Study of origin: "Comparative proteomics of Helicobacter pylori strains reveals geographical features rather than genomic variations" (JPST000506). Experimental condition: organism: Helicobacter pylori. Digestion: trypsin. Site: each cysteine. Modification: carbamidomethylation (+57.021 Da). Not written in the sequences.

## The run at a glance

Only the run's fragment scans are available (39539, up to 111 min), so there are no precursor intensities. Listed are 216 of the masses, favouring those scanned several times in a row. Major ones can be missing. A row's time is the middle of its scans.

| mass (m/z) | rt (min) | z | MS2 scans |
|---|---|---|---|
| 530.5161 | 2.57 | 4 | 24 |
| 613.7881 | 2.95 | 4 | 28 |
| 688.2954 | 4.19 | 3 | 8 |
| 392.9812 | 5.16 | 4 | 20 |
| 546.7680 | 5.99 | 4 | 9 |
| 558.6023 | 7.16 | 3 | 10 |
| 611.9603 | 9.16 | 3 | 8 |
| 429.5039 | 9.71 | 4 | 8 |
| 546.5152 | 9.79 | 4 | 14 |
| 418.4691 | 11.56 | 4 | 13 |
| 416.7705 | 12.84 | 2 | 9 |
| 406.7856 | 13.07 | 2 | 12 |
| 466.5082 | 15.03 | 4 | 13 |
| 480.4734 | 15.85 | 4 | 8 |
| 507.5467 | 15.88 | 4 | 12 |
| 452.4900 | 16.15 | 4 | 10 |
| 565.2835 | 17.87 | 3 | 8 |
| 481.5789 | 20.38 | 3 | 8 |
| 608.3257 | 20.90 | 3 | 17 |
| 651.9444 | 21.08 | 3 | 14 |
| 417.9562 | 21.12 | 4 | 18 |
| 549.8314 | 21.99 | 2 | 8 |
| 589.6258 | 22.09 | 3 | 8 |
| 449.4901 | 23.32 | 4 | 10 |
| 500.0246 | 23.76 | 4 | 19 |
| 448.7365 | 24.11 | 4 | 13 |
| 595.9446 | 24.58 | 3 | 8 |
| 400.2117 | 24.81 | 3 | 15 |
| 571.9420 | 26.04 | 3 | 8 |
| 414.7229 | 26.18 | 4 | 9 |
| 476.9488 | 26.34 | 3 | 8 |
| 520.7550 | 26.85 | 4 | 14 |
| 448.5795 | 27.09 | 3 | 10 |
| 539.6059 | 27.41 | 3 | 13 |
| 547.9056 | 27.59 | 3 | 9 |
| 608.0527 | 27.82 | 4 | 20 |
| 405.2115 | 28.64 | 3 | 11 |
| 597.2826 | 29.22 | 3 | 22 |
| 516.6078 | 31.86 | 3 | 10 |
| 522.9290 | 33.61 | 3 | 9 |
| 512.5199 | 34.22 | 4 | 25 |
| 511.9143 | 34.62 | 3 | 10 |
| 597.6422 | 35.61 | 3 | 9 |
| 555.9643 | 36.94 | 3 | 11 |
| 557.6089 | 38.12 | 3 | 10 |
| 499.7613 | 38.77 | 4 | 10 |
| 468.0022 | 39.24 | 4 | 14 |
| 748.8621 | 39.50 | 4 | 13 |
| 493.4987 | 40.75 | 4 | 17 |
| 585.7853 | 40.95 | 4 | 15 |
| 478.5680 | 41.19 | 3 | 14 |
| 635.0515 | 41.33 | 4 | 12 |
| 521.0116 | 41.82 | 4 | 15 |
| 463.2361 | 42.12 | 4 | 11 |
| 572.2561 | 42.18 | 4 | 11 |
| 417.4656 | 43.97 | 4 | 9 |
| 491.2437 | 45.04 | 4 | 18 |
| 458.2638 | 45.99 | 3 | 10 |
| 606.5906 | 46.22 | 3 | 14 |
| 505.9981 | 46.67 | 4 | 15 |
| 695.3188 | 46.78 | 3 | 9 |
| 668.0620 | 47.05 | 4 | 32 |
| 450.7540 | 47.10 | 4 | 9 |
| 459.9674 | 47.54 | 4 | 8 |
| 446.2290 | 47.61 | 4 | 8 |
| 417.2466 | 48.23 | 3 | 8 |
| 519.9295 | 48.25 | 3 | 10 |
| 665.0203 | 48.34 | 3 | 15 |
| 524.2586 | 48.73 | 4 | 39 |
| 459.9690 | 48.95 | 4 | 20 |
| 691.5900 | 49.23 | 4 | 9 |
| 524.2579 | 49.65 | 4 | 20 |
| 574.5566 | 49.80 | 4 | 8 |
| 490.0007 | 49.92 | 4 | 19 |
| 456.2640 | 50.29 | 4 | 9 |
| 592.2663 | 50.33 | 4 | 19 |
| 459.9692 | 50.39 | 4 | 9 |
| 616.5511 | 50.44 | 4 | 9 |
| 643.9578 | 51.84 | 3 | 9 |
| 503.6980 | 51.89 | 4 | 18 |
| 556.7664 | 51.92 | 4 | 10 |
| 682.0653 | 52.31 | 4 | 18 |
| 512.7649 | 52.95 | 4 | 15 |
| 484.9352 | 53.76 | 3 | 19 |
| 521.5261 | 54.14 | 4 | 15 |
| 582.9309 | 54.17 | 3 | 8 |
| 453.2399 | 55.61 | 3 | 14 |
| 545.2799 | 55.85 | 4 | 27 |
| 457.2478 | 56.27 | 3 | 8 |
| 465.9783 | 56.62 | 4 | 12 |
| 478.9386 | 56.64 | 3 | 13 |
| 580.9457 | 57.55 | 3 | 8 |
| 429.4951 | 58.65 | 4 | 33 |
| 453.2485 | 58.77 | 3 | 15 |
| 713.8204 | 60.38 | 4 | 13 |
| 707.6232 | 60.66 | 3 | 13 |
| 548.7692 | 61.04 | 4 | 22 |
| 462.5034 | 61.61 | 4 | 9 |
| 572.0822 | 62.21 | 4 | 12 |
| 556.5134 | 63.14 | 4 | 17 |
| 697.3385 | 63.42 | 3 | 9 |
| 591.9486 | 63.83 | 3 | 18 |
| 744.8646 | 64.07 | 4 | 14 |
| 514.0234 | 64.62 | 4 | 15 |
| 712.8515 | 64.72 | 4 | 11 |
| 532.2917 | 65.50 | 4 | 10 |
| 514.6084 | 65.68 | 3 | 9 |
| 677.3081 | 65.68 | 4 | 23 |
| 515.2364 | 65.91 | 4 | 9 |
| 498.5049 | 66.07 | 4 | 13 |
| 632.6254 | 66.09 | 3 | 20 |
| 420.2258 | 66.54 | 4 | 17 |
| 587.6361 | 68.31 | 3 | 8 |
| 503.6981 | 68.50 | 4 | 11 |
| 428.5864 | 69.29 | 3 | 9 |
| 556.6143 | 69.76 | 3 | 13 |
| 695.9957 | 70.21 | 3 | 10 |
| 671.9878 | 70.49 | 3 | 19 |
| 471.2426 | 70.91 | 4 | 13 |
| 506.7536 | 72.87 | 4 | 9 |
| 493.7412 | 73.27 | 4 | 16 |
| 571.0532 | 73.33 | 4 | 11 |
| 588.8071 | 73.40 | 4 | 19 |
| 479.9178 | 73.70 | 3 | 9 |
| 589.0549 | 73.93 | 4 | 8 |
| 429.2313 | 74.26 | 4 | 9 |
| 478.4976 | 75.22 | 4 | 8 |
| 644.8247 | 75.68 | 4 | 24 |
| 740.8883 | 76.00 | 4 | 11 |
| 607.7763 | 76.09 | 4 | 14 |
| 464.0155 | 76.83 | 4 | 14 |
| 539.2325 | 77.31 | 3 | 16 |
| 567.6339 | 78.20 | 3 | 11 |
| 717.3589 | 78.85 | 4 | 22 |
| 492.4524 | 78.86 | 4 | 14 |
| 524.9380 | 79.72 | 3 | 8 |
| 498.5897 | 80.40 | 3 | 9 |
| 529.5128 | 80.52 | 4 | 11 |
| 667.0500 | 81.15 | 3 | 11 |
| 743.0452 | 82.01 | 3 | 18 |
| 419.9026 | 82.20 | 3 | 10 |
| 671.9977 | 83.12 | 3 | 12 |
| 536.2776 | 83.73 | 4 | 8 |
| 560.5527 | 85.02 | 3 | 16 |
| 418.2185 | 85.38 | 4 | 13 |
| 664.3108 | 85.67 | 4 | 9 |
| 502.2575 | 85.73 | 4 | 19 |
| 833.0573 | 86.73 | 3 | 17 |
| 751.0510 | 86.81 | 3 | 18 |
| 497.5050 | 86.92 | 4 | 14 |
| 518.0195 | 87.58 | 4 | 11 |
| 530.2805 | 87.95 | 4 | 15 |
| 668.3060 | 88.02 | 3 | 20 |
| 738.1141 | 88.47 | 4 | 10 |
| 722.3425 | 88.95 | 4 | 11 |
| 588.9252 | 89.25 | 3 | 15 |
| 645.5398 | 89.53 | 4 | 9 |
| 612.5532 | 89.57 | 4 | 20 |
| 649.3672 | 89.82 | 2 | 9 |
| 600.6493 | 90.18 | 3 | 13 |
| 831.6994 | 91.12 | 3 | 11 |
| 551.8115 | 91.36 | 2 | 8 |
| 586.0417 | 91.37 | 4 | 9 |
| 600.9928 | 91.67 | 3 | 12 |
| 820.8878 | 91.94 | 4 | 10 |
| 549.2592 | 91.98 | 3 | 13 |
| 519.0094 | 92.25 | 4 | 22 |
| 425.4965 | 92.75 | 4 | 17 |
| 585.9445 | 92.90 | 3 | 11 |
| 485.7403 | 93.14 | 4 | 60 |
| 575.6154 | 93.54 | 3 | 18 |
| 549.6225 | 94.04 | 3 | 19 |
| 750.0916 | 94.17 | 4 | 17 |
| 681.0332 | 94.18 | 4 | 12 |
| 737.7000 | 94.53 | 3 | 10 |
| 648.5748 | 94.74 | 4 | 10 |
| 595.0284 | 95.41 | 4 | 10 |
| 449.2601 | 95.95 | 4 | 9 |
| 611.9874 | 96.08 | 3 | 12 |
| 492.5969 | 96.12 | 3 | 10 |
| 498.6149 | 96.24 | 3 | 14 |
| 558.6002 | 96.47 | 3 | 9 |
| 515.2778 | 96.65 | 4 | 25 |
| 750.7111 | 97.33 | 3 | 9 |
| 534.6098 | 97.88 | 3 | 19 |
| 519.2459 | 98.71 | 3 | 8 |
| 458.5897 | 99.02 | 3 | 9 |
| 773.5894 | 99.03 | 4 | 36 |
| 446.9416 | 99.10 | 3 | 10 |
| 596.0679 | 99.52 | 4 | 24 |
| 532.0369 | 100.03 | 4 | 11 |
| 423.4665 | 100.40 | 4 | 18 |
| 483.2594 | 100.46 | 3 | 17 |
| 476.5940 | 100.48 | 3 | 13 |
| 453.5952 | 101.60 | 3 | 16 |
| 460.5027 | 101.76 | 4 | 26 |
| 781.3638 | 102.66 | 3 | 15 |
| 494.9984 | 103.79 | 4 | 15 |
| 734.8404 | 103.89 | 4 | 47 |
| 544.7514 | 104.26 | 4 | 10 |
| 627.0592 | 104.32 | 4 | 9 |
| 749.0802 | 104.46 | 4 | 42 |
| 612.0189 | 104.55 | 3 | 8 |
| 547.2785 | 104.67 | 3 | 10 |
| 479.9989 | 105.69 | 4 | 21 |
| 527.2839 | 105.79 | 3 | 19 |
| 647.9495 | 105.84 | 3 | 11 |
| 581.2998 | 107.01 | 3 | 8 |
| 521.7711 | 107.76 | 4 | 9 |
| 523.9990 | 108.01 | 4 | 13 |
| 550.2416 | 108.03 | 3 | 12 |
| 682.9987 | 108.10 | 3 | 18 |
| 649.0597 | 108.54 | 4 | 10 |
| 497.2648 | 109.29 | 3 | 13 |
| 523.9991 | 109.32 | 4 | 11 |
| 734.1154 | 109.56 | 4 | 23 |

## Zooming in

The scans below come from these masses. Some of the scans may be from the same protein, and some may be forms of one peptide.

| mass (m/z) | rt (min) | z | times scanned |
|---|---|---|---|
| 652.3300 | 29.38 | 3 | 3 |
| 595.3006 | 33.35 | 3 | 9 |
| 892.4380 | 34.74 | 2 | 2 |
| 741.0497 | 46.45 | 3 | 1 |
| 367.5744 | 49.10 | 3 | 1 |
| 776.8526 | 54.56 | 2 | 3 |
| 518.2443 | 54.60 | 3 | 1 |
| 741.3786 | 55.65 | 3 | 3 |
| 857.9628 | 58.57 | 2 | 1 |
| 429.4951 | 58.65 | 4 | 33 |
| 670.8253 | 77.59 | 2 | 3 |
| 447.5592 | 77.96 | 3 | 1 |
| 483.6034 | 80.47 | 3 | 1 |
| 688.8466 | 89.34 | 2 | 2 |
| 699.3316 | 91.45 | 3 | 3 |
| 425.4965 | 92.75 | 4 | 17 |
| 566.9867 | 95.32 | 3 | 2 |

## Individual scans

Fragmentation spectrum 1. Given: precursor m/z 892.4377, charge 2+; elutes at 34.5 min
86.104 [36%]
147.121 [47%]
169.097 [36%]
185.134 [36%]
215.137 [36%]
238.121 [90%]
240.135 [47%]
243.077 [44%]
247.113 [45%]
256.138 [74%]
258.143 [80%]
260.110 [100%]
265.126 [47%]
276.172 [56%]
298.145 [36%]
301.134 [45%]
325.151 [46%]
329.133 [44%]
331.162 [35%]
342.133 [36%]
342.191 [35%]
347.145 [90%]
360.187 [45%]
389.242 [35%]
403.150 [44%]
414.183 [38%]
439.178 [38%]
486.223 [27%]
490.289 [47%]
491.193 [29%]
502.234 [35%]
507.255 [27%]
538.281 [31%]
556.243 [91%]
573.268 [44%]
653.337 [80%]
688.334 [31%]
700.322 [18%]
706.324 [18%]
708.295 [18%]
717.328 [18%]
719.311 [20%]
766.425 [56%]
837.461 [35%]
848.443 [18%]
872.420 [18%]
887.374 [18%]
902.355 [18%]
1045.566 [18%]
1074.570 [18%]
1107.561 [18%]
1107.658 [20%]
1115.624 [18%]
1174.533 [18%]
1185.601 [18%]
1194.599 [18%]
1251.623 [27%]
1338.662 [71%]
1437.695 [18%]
Likeliest peptide: VCSVSGSGNVAIYTIEK (confidence 99%)
Fragment matches: 258.14: y2-H2O, 260.11: b2, 329.13: b3-H2O, 331.16: internal SVSG, 347.15: b3, 389.24: y3, 490.29: y4, 653.34: y5, 766.43: y6, 837.46: y7, 1107.56: y10, 1194.60: y11, 1251.62: y12, 1338.66: y13, 1437.70: y14

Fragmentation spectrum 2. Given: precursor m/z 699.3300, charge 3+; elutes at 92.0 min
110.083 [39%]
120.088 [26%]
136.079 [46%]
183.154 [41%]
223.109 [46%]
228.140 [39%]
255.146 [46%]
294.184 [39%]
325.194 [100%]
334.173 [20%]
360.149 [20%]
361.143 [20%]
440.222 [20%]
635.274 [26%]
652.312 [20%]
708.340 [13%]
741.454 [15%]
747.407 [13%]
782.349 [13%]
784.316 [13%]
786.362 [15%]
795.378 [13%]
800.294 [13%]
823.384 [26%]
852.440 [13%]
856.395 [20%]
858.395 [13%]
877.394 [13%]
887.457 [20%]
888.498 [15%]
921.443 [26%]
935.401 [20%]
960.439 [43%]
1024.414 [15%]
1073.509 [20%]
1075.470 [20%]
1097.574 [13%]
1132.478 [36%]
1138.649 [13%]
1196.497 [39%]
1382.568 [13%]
Likeliest peptide: unknown

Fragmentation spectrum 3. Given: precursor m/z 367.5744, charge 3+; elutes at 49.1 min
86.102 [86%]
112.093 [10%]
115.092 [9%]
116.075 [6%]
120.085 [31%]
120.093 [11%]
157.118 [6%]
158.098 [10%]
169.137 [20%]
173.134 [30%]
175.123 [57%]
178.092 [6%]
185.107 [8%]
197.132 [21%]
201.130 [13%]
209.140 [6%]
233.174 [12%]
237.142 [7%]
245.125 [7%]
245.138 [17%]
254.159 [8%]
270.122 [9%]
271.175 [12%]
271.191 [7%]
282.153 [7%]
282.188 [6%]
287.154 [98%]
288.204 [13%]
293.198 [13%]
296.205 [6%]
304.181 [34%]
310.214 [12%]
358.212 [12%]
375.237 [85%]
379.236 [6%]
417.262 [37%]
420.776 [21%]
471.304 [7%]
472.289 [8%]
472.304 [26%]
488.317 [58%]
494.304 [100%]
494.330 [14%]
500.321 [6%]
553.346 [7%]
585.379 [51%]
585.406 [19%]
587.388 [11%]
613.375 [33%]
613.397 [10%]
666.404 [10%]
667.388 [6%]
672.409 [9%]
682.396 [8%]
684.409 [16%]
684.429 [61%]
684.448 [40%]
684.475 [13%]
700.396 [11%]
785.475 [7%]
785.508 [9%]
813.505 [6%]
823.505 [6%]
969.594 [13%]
Likeliest peptide: LFRPVLSLR (confidence 99%)
Fragment matches: 158.10: y1-NH3, 169.14: internal PV-CO, 175.12: y1, 197.13: internal PV, 209.14: b3(2+), 254.16: internal RP, 271.18: y2-NH3, 288.20: y2, 304.18: internal FR, 310.21: internal PVL, 358.21: y3-NH3, 375.24: y3, 417.26: b3, 420.78: y7(2+), 471.30: y4-NH3, 488.32: y4, 494.30: y8(2+), 587.39: y5, 613.38: b5, 684.45: y6, 785.51: a7, 813.51: b7, 823.51: y7-NH3, 969.59: y8-H2O

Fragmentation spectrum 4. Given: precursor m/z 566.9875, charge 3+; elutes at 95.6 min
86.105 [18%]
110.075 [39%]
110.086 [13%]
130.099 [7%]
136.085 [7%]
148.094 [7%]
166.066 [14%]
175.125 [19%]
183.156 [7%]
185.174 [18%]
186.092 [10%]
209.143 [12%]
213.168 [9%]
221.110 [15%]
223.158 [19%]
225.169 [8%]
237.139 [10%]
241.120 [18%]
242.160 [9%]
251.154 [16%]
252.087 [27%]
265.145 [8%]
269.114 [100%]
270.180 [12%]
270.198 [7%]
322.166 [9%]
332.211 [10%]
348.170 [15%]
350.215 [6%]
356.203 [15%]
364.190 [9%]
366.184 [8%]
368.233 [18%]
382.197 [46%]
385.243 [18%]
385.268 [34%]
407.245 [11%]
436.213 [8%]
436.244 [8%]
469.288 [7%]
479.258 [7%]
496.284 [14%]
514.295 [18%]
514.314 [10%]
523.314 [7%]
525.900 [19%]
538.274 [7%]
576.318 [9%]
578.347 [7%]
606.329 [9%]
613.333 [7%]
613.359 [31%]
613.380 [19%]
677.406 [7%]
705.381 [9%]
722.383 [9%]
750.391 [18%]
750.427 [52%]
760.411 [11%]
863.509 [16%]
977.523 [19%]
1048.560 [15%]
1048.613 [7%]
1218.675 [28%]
Likeliest peptide: MHLVGLANIHVEPLR (confidence 99%)
Fragment matches: 175.13: y1, 209.14: internal HV-CO, 223.16: internal HL-CO, 237.14: internal HV, 241.12: a2, 251.15: internal HL, 269.11: b2, 270.18: internal LVG, 350.22: internal HLV, 364.19: b3-H2O, 368.23: y3-NH3, 382.20: b3, 385.27: y3, 407.25: internal HLVG, 479.26: internal IHVE, 496.28: y4-H2O, 514.30: y4, 523.31: y14(3+), 538.27: b5, 613.36: y5, 722.38: b7, 750.43: y6, 863.51: y7, 977.52: y8, 1048.61: y9, 1218.68: y11

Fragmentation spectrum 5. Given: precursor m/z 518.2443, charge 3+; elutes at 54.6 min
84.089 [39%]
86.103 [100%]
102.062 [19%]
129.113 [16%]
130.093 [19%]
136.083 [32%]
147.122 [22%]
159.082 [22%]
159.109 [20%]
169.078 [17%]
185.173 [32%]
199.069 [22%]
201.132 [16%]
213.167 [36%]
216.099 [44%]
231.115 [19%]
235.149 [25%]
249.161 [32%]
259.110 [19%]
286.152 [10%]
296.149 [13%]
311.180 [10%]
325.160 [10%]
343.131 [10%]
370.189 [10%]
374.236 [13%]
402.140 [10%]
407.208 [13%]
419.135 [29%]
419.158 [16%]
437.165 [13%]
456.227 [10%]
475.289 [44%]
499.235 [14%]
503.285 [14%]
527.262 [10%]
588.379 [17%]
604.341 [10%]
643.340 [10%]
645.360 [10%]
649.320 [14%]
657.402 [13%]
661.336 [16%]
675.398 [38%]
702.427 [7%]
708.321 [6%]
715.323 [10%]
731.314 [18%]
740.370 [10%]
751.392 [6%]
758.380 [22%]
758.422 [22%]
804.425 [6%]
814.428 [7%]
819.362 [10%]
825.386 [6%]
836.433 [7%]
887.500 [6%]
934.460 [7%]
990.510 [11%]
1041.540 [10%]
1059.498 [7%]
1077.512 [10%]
Likeliest peptide: EFCMINPGTEGGIK (confidence 99%)
Fragment matches: 159.11: y3(2+), 259.11: b2-H2O, 374.24: y4, 419.14: b3-H2O, 437.17: b3, 503.29: y5, 604.34: y6, 643.34: y7-H2O, 661.34: y7, 740.37: y8-H2O, 758.42: y8

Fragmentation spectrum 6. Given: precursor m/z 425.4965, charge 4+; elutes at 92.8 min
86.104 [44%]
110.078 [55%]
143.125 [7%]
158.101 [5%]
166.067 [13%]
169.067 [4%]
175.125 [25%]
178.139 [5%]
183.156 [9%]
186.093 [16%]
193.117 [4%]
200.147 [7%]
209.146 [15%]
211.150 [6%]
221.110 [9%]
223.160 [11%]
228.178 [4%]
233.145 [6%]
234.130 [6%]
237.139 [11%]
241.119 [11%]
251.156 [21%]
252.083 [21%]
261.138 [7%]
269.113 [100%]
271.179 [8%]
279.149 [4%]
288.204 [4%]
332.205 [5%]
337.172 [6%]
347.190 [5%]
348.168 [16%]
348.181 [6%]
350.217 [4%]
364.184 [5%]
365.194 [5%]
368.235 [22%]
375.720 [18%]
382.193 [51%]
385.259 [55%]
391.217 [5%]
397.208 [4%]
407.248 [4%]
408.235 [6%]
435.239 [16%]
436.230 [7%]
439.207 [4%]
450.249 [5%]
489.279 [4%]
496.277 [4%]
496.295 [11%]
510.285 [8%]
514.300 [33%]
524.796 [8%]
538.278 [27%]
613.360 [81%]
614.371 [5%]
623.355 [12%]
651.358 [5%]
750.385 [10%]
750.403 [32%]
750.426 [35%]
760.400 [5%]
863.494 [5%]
Same neutral mass as scan 4, at another charge, but 3 min earlier. Recurring here: that scan's b3, b5, y1, y3, y4, y5, y6 and y7.
Likeliest peptide: MHLVGLANIHVEPLR (confidence 99%)
Fragment matches: 175.13: y1, 237.14: internal HV, 241.12: a2, 269.11: b2, 271.18: y2-NH3, 288.20: y2, 350.22: internal HLV, 364.18: b3-H2O, 365.19: internal NIH, 368.24: y3-NH3, 375.72: y6(2+), 382.19: b3, 385.26: y3, 436.23: internal ANIH, 489.28: y8(2+), 496.30: y4-H2O, 510.29: a5, 514.30: y4, 524.80: y9(2+), 538.28: b5, 613.36: y5, 614.37: y5+i, 651.36: b6, 750.43: y6, 863.49: y7

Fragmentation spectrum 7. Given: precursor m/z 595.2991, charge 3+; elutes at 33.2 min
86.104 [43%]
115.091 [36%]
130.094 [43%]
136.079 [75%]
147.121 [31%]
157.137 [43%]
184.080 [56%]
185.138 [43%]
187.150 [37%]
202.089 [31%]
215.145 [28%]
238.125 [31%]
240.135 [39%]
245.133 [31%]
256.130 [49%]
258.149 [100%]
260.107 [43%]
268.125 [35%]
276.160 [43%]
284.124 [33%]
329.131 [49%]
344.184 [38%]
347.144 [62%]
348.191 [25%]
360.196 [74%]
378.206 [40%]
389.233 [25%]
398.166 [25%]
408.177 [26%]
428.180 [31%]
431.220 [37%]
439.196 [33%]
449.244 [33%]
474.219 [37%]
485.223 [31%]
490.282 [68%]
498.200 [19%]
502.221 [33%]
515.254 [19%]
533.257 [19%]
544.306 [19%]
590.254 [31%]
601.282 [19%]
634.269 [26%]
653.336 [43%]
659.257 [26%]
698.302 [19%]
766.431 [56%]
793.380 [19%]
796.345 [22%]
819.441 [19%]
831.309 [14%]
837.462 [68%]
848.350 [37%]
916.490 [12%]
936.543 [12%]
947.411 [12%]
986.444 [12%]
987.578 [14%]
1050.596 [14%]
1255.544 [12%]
The same neutral mass as scan 1, in a different charge state. Shared peaks include scan 1's b2, b3, y3, y4, y5, y6 and y7.
Likeliest peptide: VCSVSGSGNVAIYTIEK (confidence 99%)
Fragment matches: 258.15: y2-H2O, 260.11: b2, 276.16: y2, 329.13: b3-H2O, 344.18: internal TIE, 347.14: b3, 348.19: internal AIY, 360.20: internal IYT-H2O, 378.21: internal IYT, 389.23: y3, 428.18: b4-H2O, 449.24: internal AIYT, 490.28: y4, 533.26: b5, 590.25: b6, 653.34: y5, 659.26: b7-H2O, 766.43: y6, 819.44: y7-H2O, 831.31: b9-NH3, 837.46: y7, 848.35: b9, 936.54: y8, 947.41: b10, 1050.60: y9

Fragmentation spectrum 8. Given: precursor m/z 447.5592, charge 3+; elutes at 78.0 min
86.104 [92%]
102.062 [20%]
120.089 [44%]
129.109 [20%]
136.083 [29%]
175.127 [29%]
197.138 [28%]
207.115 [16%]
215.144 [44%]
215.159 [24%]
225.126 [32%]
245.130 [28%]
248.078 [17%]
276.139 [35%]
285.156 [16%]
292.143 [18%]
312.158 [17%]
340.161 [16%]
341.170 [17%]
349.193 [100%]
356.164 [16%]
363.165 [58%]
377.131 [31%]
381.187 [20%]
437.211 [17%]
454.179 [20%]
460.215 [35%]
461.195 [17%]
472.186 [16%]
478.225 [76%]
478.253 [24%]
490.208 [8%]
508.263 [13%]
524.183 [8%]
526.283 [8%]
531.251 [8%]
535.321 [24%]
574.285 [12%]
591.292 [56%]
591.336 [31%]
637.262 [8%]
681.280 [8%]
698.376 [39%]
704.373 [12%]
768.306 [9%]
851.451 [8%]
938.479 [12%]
Likeliest peptide: EICSFILESSR (confidence 99%)
Fragment matches: 129.11: R immonium, 215.14: a2, 225.13: b2-H2O, 245.13: y2-NH3, 349.19: y3, 460.22: y4-H2O, 461.20: y4-NH3, 472.19: b4-H2O, 478.23: y4, 490.21: b4, 574.29: y5-NH3, 591.29: y5, 637.26: b5, 704.37: y6, 851.45: y7, 938.48: y8

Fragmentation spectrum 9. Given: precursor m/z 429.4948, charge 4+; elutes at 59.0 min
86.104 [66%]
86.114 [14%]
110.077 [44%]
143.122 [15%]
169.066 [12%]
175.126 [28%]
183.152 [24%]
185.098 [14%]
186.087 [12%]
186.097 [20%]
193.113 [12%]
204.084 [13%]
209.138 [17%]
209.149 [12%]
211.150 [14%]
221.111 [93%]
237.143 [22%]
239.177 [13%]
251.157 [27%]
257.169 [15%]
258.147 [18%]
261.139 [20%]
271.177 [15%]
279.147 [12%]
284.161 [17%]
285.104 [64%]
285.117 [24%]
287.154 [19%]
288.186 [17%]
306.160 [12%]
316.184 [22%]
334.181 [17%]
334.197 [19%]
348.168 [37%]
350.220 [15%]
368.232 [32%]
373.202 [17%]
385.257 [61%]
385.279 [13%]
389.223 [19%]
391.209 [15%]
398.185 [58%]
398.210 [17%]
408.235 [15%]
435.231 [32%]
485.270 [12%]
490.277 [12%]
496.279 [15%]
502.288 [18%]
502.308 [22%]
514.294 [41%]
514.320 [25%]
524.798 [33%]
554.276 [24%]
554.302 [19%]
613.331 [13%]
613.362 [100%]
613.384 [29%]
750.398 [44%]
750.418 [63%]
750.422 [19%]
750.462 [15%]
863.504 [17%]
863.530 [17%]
Relative to scan 6, this peptide measures about 15.99 Da heavier. The peaks in common include scan 6's y3, y4, y5, y6, y7 and y9(2+). Shifted by that mass: scan 6's b2 to 285.10, b3 to 398.19, b5 to 554.28.
Likeliest peptide: M[Oxidation]HLVGLANIHVEPLR (confidence 99%)
Fragment matches: 271.18: y2-NH3, 285.10: b2, 334.18: b6(2+), 350.22: internal HLV, 368.23: y3-NH3, 385.26: y3, 398.19: b3, 490.28: b5-CH4SO, 496.28: y4-H2O, 514.29: y4, 524.80: y9(2+), 554.28: b5, 613.36: y5, 750.42: y6, 863.50: y7

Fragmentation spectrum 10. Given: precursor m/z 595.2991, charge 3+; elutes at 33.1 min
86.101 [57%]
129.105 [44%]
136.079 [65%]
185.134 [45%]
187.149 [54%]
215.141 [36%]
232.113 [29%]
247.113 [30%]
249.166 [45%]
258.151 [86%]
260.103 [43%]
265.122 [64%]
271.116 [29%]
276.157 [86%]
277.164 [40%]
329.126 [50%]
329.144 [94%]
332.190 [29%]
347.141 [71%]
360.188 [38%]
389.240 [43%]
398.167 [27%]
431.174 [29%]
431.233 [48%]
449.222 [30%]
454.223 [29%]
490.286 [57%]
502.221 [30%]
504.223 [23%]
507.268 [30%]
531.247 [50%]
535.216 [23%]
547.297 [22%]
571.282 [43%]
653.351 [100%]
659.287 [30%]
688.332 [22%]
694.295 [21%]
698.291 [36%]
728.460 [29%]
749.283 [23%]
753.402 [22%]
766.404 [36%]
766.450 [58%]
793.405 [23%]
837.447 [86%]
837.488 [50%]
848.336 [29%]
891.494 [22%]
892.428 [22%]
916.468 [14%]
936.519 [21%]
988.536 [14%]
The same precursor as scan 7 and at about the same time. Shared peaks include that scan's b2, b3, b9, y2, y3, y4 and y5.
Likeliest peptide: VCSVSGSGNVAIYTIEK (confidence 99%)
Fragment matches: 129.11: y1-H2O, 232.11: a2, 258.15: y2-H2O, 260.10: b2, 276.16: y2, 329.13: b3-H2O, 347.14: b3, 389.24: y3, 490.29: y4, 653.35: y5, 659.29: b7-H2O, 766.45: y6, 837.49: y7, 848.34: b9, 936.52: y8

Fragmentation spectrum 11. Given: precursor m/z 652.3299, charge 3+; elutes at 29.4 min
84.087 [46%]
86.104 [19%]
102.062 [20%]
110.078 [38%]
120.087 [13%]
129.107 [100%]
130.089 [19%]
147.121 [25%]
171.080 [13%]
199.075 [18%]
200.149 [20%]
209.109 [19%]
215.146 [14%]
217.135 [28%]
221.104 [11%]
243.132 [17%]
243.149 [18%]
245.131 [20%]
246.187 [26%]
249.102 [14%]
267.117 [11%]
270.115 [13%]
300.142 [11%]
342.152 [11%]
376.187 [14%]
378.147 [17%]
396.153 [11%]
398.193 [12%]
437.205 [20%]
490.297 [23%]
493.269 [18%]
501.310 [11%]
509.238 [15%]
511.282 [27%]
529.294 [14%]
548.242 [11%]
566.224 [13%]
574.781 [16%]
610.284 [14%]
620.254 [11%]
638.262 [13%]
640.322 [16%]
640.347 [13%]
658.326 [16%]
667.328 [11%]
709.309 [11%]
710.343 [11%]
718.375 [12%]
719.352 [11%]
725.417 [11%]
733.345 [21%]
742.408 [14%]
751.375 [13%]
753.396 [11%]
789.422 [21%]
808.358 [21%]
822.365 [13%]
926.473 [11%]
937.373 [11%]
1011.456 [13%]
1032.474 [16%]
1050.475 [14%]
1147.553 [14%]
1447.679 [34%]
Likeliest peptide: ESAKLELEEHANNPFVK (confidence 90%)
Fragment matches: 130.09: y1-NH3, 199.08: b2-H2O, 396.15: internal EEH, 398.19: b4-H2O, 490.30: y4, 509.24: internal LEEH, 511.28: b5-H2O, 529.29: b5, 574.78: b10-H2O(2+), 610.28: b11-H2O(2+), 640.32: b6-H2O, 658.33: b6, 667.33: b12-H2O(2+), 718.38: y6, 733.35: b13(2+), 753.40: b7-H2O, 789.42: y7, 926.47: y8, 1447.68: b13-H2O

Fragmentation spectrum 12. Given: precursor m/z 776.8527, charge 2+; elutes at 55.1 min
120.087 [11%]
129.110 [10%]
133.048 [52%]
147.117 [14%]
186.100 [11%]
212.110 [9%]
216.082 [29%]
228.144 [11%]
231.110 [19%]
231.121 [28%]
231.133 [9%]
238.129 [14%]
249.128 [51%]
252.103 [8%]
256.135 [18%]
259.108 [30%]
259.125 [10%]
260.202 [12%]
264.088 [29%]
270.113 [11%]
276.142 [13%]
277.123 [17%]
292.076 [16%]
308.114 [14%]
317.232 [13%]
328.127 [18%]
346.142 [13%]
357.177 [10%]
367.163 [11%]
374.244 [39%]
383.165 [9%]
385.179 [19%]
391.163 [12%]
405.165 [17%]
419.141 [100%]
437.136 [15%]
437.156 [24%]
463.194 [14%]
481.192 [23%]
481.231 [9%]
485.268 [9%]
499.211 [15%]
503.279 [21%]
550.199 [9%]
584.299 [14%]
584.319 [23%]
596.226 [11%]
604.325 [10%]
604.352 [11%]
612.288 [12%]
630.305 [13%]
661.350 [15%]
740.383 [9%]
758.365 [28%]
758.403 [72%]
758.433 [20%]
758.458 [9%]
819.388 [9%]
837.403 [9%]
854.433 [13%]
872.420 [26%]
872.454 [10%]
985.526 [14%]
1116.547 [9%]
The same neutral mass as scan 5, in a different charge state and at about the same time. Shared peaks include scan 5's b3, y4, y5 and y7.
Likeliest peptide: EFCMINPGTEGGIK (confidence 99%)
Fragment matches: 147.12: y1, 249.13: a2, 259.11: b2-H2O, 260.20: y2, 264.09: internal CM-CO, 277.12: b2, 292.08: internal CM, 357.18: internal EGGI, 374.24: y4, 385.18: internal PGTE, 405.17: internal CMI, 419.14: b3-H2O, 437.16: b3, 485.27: y5-H2O, 499.21: internal PGTEGG, 503.28: y5, 550.20: b4-H2O, 604.33: y6, 630.31: y12-NH3(2+), 661.35: y7, 740.38: y8-H2O, 758.40: y8, 854.43: y9-H2O, 872.45: y9, 985.53: y10, 1116.55: y11

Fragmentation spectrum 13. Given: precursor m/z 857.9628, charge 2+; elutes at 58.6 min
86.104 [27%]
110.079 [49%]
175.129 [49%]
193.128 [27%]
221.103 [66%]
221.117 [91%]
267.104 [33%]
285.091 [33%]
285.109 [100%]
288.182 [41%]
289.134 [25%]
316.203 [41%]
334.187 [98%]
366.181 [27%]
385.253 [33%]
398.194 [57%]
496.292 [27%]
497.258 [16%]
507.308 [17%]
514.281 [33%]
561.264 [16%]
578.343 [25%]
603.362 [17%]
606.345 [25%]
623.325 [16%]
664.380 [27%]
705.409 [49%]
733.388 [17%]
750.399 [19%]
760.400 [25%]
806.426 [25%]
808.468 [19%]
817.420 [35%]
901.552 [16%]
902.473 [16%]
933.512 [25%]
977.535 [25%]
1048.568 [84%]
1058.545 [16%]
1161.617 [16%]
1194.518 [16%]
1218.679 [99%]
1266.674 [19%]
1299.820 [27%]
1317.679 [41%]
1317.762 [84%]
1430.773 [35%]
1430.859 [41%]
The same neutral mass as scan 9, at another charge and at about the same time. The peaks in common include that scan's b2, b3 and y3.
Likeliest peptide: M[Oxidation]HLVGLANIHVEPLR (confidence 99%)
Fragment matches: 221.10: b2-CH4SO, 285.11: b2, 334.19: b3-CH4SO, 385.25: y3, 398.19: b3, 496.29: y4-H2O, 497.26: b4, 514.28: y4, 603.36: b6-CH4SO, 733.39: y6-NH3, 750.40: y6, 977.54: y8, 1048.57: y9, 1218.68: y11, 1266.67: b12-CH4SO, 1317.76: y12, 1430.86: y13

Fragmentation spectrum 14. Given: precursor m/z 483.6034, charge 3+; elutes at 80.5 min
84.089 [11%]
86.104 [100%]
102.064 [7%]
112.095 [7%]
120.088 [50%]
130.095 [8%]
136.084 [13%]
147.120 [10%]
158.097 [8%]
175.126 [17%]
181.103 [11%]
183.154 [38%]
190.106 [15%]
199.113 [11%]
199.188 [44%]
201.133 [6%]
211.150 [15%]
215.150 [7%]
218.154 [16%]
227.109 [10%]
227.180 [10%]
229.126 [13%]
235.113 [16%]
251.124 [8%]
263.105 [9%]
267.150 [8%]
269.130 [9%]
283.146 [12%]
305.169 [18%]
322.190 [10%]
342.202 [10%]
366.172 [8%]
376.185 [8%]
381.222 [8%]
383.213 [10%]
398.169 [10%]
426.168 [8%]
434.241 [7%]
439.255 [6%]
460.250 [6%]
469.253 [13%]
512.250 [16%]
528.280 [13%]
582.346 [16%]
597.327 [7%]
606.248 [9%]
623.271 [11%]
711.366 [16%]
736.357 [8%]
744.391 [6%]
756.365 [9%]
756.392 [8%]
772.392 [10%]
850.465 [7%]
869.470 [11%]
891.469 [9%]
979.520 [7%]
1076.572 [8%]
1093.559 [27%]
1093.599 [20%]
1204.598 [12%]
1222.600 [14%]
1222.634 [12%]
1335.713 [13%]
Likeliest peptide: LIEPEREIFFR (confidence 99%)
Fragment matches: 158.10: y1-NH3, 175.13: y1, 199.19: a2, 227.18: b2, 305.17: y2-NH3, 322.19: y2, 383.21: internal PER, 434.24: b7(2+), 469.25: y3, 512.25: internal EPER, 528.28: internal EREI, 582.35: y4, 711.37: y5, 850.47: y6-NH3, 979.52: y7-NH3, 1076.57: y8-NH3, 1093.56: y8, 1204.60: y9-H2O, 1222.63: y9, 1335.71: y10

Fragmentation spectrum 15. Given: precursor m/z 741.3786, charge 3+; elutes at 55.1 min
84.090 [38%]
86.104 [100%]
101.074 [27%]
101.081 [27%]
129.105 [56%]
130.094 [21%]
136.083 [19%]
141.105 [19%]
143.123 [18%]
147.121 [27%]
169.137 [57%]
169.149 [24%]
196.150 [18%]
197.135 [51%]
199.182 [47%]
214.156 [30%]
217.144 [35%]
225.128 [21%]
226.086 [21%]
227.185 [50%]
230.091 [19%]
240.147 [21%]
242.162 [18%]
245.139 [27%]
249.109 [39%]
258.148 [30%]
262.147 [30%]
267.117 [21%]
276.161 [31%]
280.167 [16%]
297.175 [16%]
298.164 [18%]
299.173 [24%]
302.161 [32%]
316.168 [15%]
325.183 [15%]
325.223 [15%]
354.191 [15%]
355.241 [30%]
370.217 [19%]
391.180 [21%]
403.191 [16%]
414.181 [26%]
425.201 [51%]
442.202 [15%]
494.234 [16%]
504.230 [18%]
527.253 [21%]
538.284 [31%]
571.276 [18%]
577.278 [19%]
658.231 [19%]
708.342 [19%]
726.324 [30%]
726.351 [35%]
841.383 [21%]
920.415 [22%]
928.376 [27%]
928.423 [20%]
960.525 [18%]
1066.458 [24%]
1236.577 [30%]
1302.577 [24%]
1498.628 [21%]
Likeliest peptide: LLQIGAKPVTASDSDGMIYDK (confidence 90%)
Fragment matches: 101.07: Q immonium, 129.11: y1-H2O, 199.18: a2, 227.19: b2, 262.15: y2, 355.24: b3, 425.20: y3, 538.28: y4, 708.34: y6-H2O, 726.35: y6, 841.38: y7, 928.42: y8, 1302.58: y12, 1498.63: y14

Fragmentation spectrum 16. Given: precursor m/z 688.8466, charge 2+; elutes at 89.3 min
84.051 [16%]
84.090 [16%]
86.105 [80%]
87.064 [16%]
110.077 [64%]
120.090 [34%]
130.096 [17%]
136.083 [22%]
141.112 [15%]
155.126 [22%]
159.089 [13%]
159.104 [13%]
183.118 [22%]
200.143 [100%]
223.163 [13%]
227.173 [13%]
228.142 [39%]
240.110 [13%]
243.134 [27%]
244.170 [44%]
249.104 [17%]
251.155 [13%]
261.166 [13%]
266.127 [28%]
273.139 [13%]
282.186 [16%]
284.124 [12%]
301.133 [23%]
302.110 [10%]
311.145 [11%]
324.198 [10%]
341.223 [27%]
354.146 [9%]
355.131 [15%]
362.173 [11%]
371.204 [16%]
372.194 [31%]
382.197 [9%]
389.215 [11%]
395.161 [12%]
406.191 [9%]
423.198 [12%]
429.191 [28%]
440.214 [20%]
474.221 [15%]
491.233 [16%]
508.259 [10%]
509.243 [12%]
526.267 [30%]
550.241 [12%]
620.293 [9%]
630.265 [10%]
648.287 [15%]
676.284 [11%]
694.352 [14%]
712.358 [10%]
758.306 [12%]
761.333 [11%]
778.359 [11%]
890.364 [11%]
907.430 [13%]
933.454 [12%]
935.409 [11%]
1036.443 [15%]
Likeliest peptide: NLLEAFYHQNK (confidence 99%)
Fragment matches: 200.14: a2, 228.14: b2, 261.17: y2, 324.20: b3-NH3, 341.22: b3, 371.20: y3-H2O, 372.19: y3-NH3, 389.22: y3, 429.19: internal YHQ, 508.26: y4-H2O, 509.24: y4-NH3, 526.27: y4, 907.43: y7, 1036.44: y8

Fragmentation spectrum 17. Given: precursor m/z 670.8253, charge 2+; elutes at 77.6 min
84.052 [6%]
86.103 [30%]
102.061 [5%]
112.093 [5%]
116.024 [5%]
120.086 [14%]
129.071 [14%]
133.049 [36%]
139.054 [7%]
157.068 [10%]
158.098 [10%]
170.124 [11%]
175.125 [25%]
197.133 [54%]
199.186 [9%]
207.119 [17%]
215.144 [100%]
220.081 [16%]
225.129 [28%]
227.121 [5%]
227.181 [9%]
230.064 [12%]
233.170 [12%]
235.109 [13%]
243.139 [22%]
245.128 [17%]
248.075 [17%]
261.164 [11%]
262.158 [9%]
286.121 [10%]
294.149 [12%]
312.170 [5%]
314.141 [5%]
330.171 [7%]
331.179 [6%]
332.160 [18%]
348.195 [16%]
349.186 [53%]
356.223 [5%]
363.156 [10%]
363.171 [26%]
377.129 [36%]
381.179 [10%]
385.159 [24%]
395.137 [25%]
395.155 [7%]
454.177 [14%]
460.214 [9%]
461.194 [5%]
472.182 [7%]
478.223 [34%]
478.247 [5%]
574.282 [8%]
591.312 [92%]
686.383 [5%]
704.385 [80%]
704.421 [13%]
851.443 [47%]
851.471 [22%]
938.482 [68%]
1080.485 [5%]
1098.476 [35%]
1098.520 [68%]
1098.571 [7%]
The same neutral mass as scan 8, in a different charge state and at about the same time. Shared peaks include scan 8's y3, y4, y6, y7 and y8.
Likeliest peptide: EICSFILESSR (confidence 99%)
Fragment matches: 158.10: y1-NH3, 175.13: y1, 215.14: a2, 225.13: b2-H2O, 227.18: internal IL, 230.06: internal CS-H2O, 233.17: internal FI-CO, 235.11: internal SF, 243.14: b2, 245.13: y2-NH3, 248.08: internal CS, 261.16: internal FI, 262.16: y2, 330.17: internal LES, 331.18: y3-H2O, 332.16: y3-NH3, 348.20: internal SFI, 349.19: y3, 356.22: internal ILE, 377.13: internal CSF-H2O, 385.16: b3-H2O, 395.14: internal CSF, 460.21: y4-H2O, 461.19: y4-NH3, 472.18: b4-H2O, 478.22: y4, 574.28: y5-NH3, 591.31: y5, 686.38: y6-H2O, 704.39: y6, 851.47: y7, 938.48: y8, 1080.49: y9-H2O, 1098.52: y9

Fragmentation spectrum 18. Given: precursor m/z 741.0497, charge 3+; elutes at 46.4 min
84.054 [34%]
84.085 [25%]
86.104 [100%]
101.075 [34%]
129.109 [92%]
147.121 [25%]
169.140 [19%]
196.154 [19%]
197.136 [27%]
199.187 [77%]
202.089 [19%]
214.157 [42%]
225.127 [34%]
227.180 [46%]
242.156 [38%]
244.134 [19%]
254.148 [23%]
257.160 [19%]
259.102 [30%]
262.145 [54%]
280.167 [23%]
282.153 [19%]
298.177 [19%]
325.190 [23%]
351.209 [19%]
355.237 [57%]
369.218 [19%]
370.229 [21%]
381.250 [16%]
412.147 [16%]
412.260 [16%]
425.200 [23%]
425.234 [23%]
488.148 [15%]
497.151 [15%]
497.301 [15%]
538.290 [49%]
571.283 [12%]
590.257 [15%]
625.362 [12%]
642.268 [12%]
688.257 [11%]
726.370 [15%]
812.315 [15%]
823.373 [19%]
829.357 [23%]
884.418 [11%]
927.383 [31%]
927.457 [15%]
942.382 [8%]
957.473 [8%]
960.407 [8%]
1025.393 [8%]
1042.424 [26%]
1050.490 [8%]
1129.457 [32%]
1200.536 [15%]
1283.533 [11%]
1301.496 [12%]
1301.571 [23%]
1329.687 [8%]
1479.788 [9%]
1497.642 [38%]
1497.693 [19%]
Likeliest peptide: LLQIGAKPVTASDSNGMIYDK (confidence 99%)
Fragment matches: 199.19: a2, 227.18: b2, 242.16: internal IGA, 244.13: y2-H2O, 257.16: internal GAK, 259.10: internal SNG, 262.15: y2, 280.17: internal PVT-H2O, 298.18: internal PVT, 355.24: b3, 369.22: internal PVTA, 412.26: internal LQIG, 425.20: y3, 538.29: y4, 571.28: internal PVTASD, 642.27: y12-H2O(2+), 726.37: y6, 823.37: y7-NH3, 927.46: y8, 1025.39: y9-NH3, 1042.42: y9, 1129.46: y10, 1200.54: y11, 1283.53: y12-H2O, 1301.57: y12, 1497.69: y14

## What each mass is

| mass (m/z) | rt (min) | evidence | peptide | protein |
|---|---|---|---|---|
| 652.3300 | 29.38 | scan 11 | ESAKLELEEHANNPFVK | lpxA |
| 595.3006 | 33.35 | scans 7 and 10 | VCSVSGSGNVAIYTIEK | gdhA |
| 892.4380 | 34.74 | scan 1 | VCSVSGSGNVAIYTIEK | gdhA |
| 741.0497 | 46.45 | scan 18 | LLQIGAKPVTASDSNGMIYDK | gdhA |
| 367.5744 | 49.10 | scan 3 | LFRPVLSLR | a variant or close relative of lpxA |
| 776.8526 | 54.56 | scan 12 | EFCMINPGTEGGIK | lpxA |
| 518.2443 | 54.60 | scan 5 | EFCMINPGTEGGIK | lpxA |
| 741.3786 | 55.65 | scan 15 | LLQIGAKPVTASDSDGMIYDK | gdhA (or a close relative) |
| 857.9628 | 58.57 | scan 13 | M[Oxidation]HLVGLANIHVEPLR | Lipoprotein (A0AB37V165) |
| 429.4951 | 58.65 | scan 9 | M[Oxidation]HLVGLANIHVEPLR | Lipoprotein (A0AB37V165) |
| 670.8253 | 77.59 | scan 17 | EICSFILESSR | lpxA |
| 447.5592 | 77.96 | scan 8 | EICSFILESSR | lpxA |
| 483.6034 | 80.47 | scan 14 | LIEPEREIFFR | gdhA |
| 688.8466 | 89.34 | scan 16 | NLLEAFYHQNK | Uncharacterized protein (A0A7K1P208) |
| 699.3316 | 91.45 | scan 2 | unlabelled | - |
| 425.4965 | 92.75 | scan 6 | MHLVGLANIHVEPLR | Lipoprotein (A0AB37V165) |
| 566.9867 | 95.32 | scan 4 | MHLVGLANIHVEPLR | Lipoprotein (A0AB37V165) |

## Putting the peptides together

- Scans 1, 7, 10, 14, 15 and 18: 4 peptides of NADP-specific glutamate dehydrogenase (gdhA, P55990). These scans cover residues 50-60 and 230-267 of its 448 residues. 1 of the peptides could also come from a close relative.
- Scans 3, 5, 8, 11, 12 and 17: 4 peptides of Acyl-[acyl-carrier-protein]--UDP-N-acetylglucosamine O-acyltransferase (lpxA, Q9ZJL7) or of its close relatives.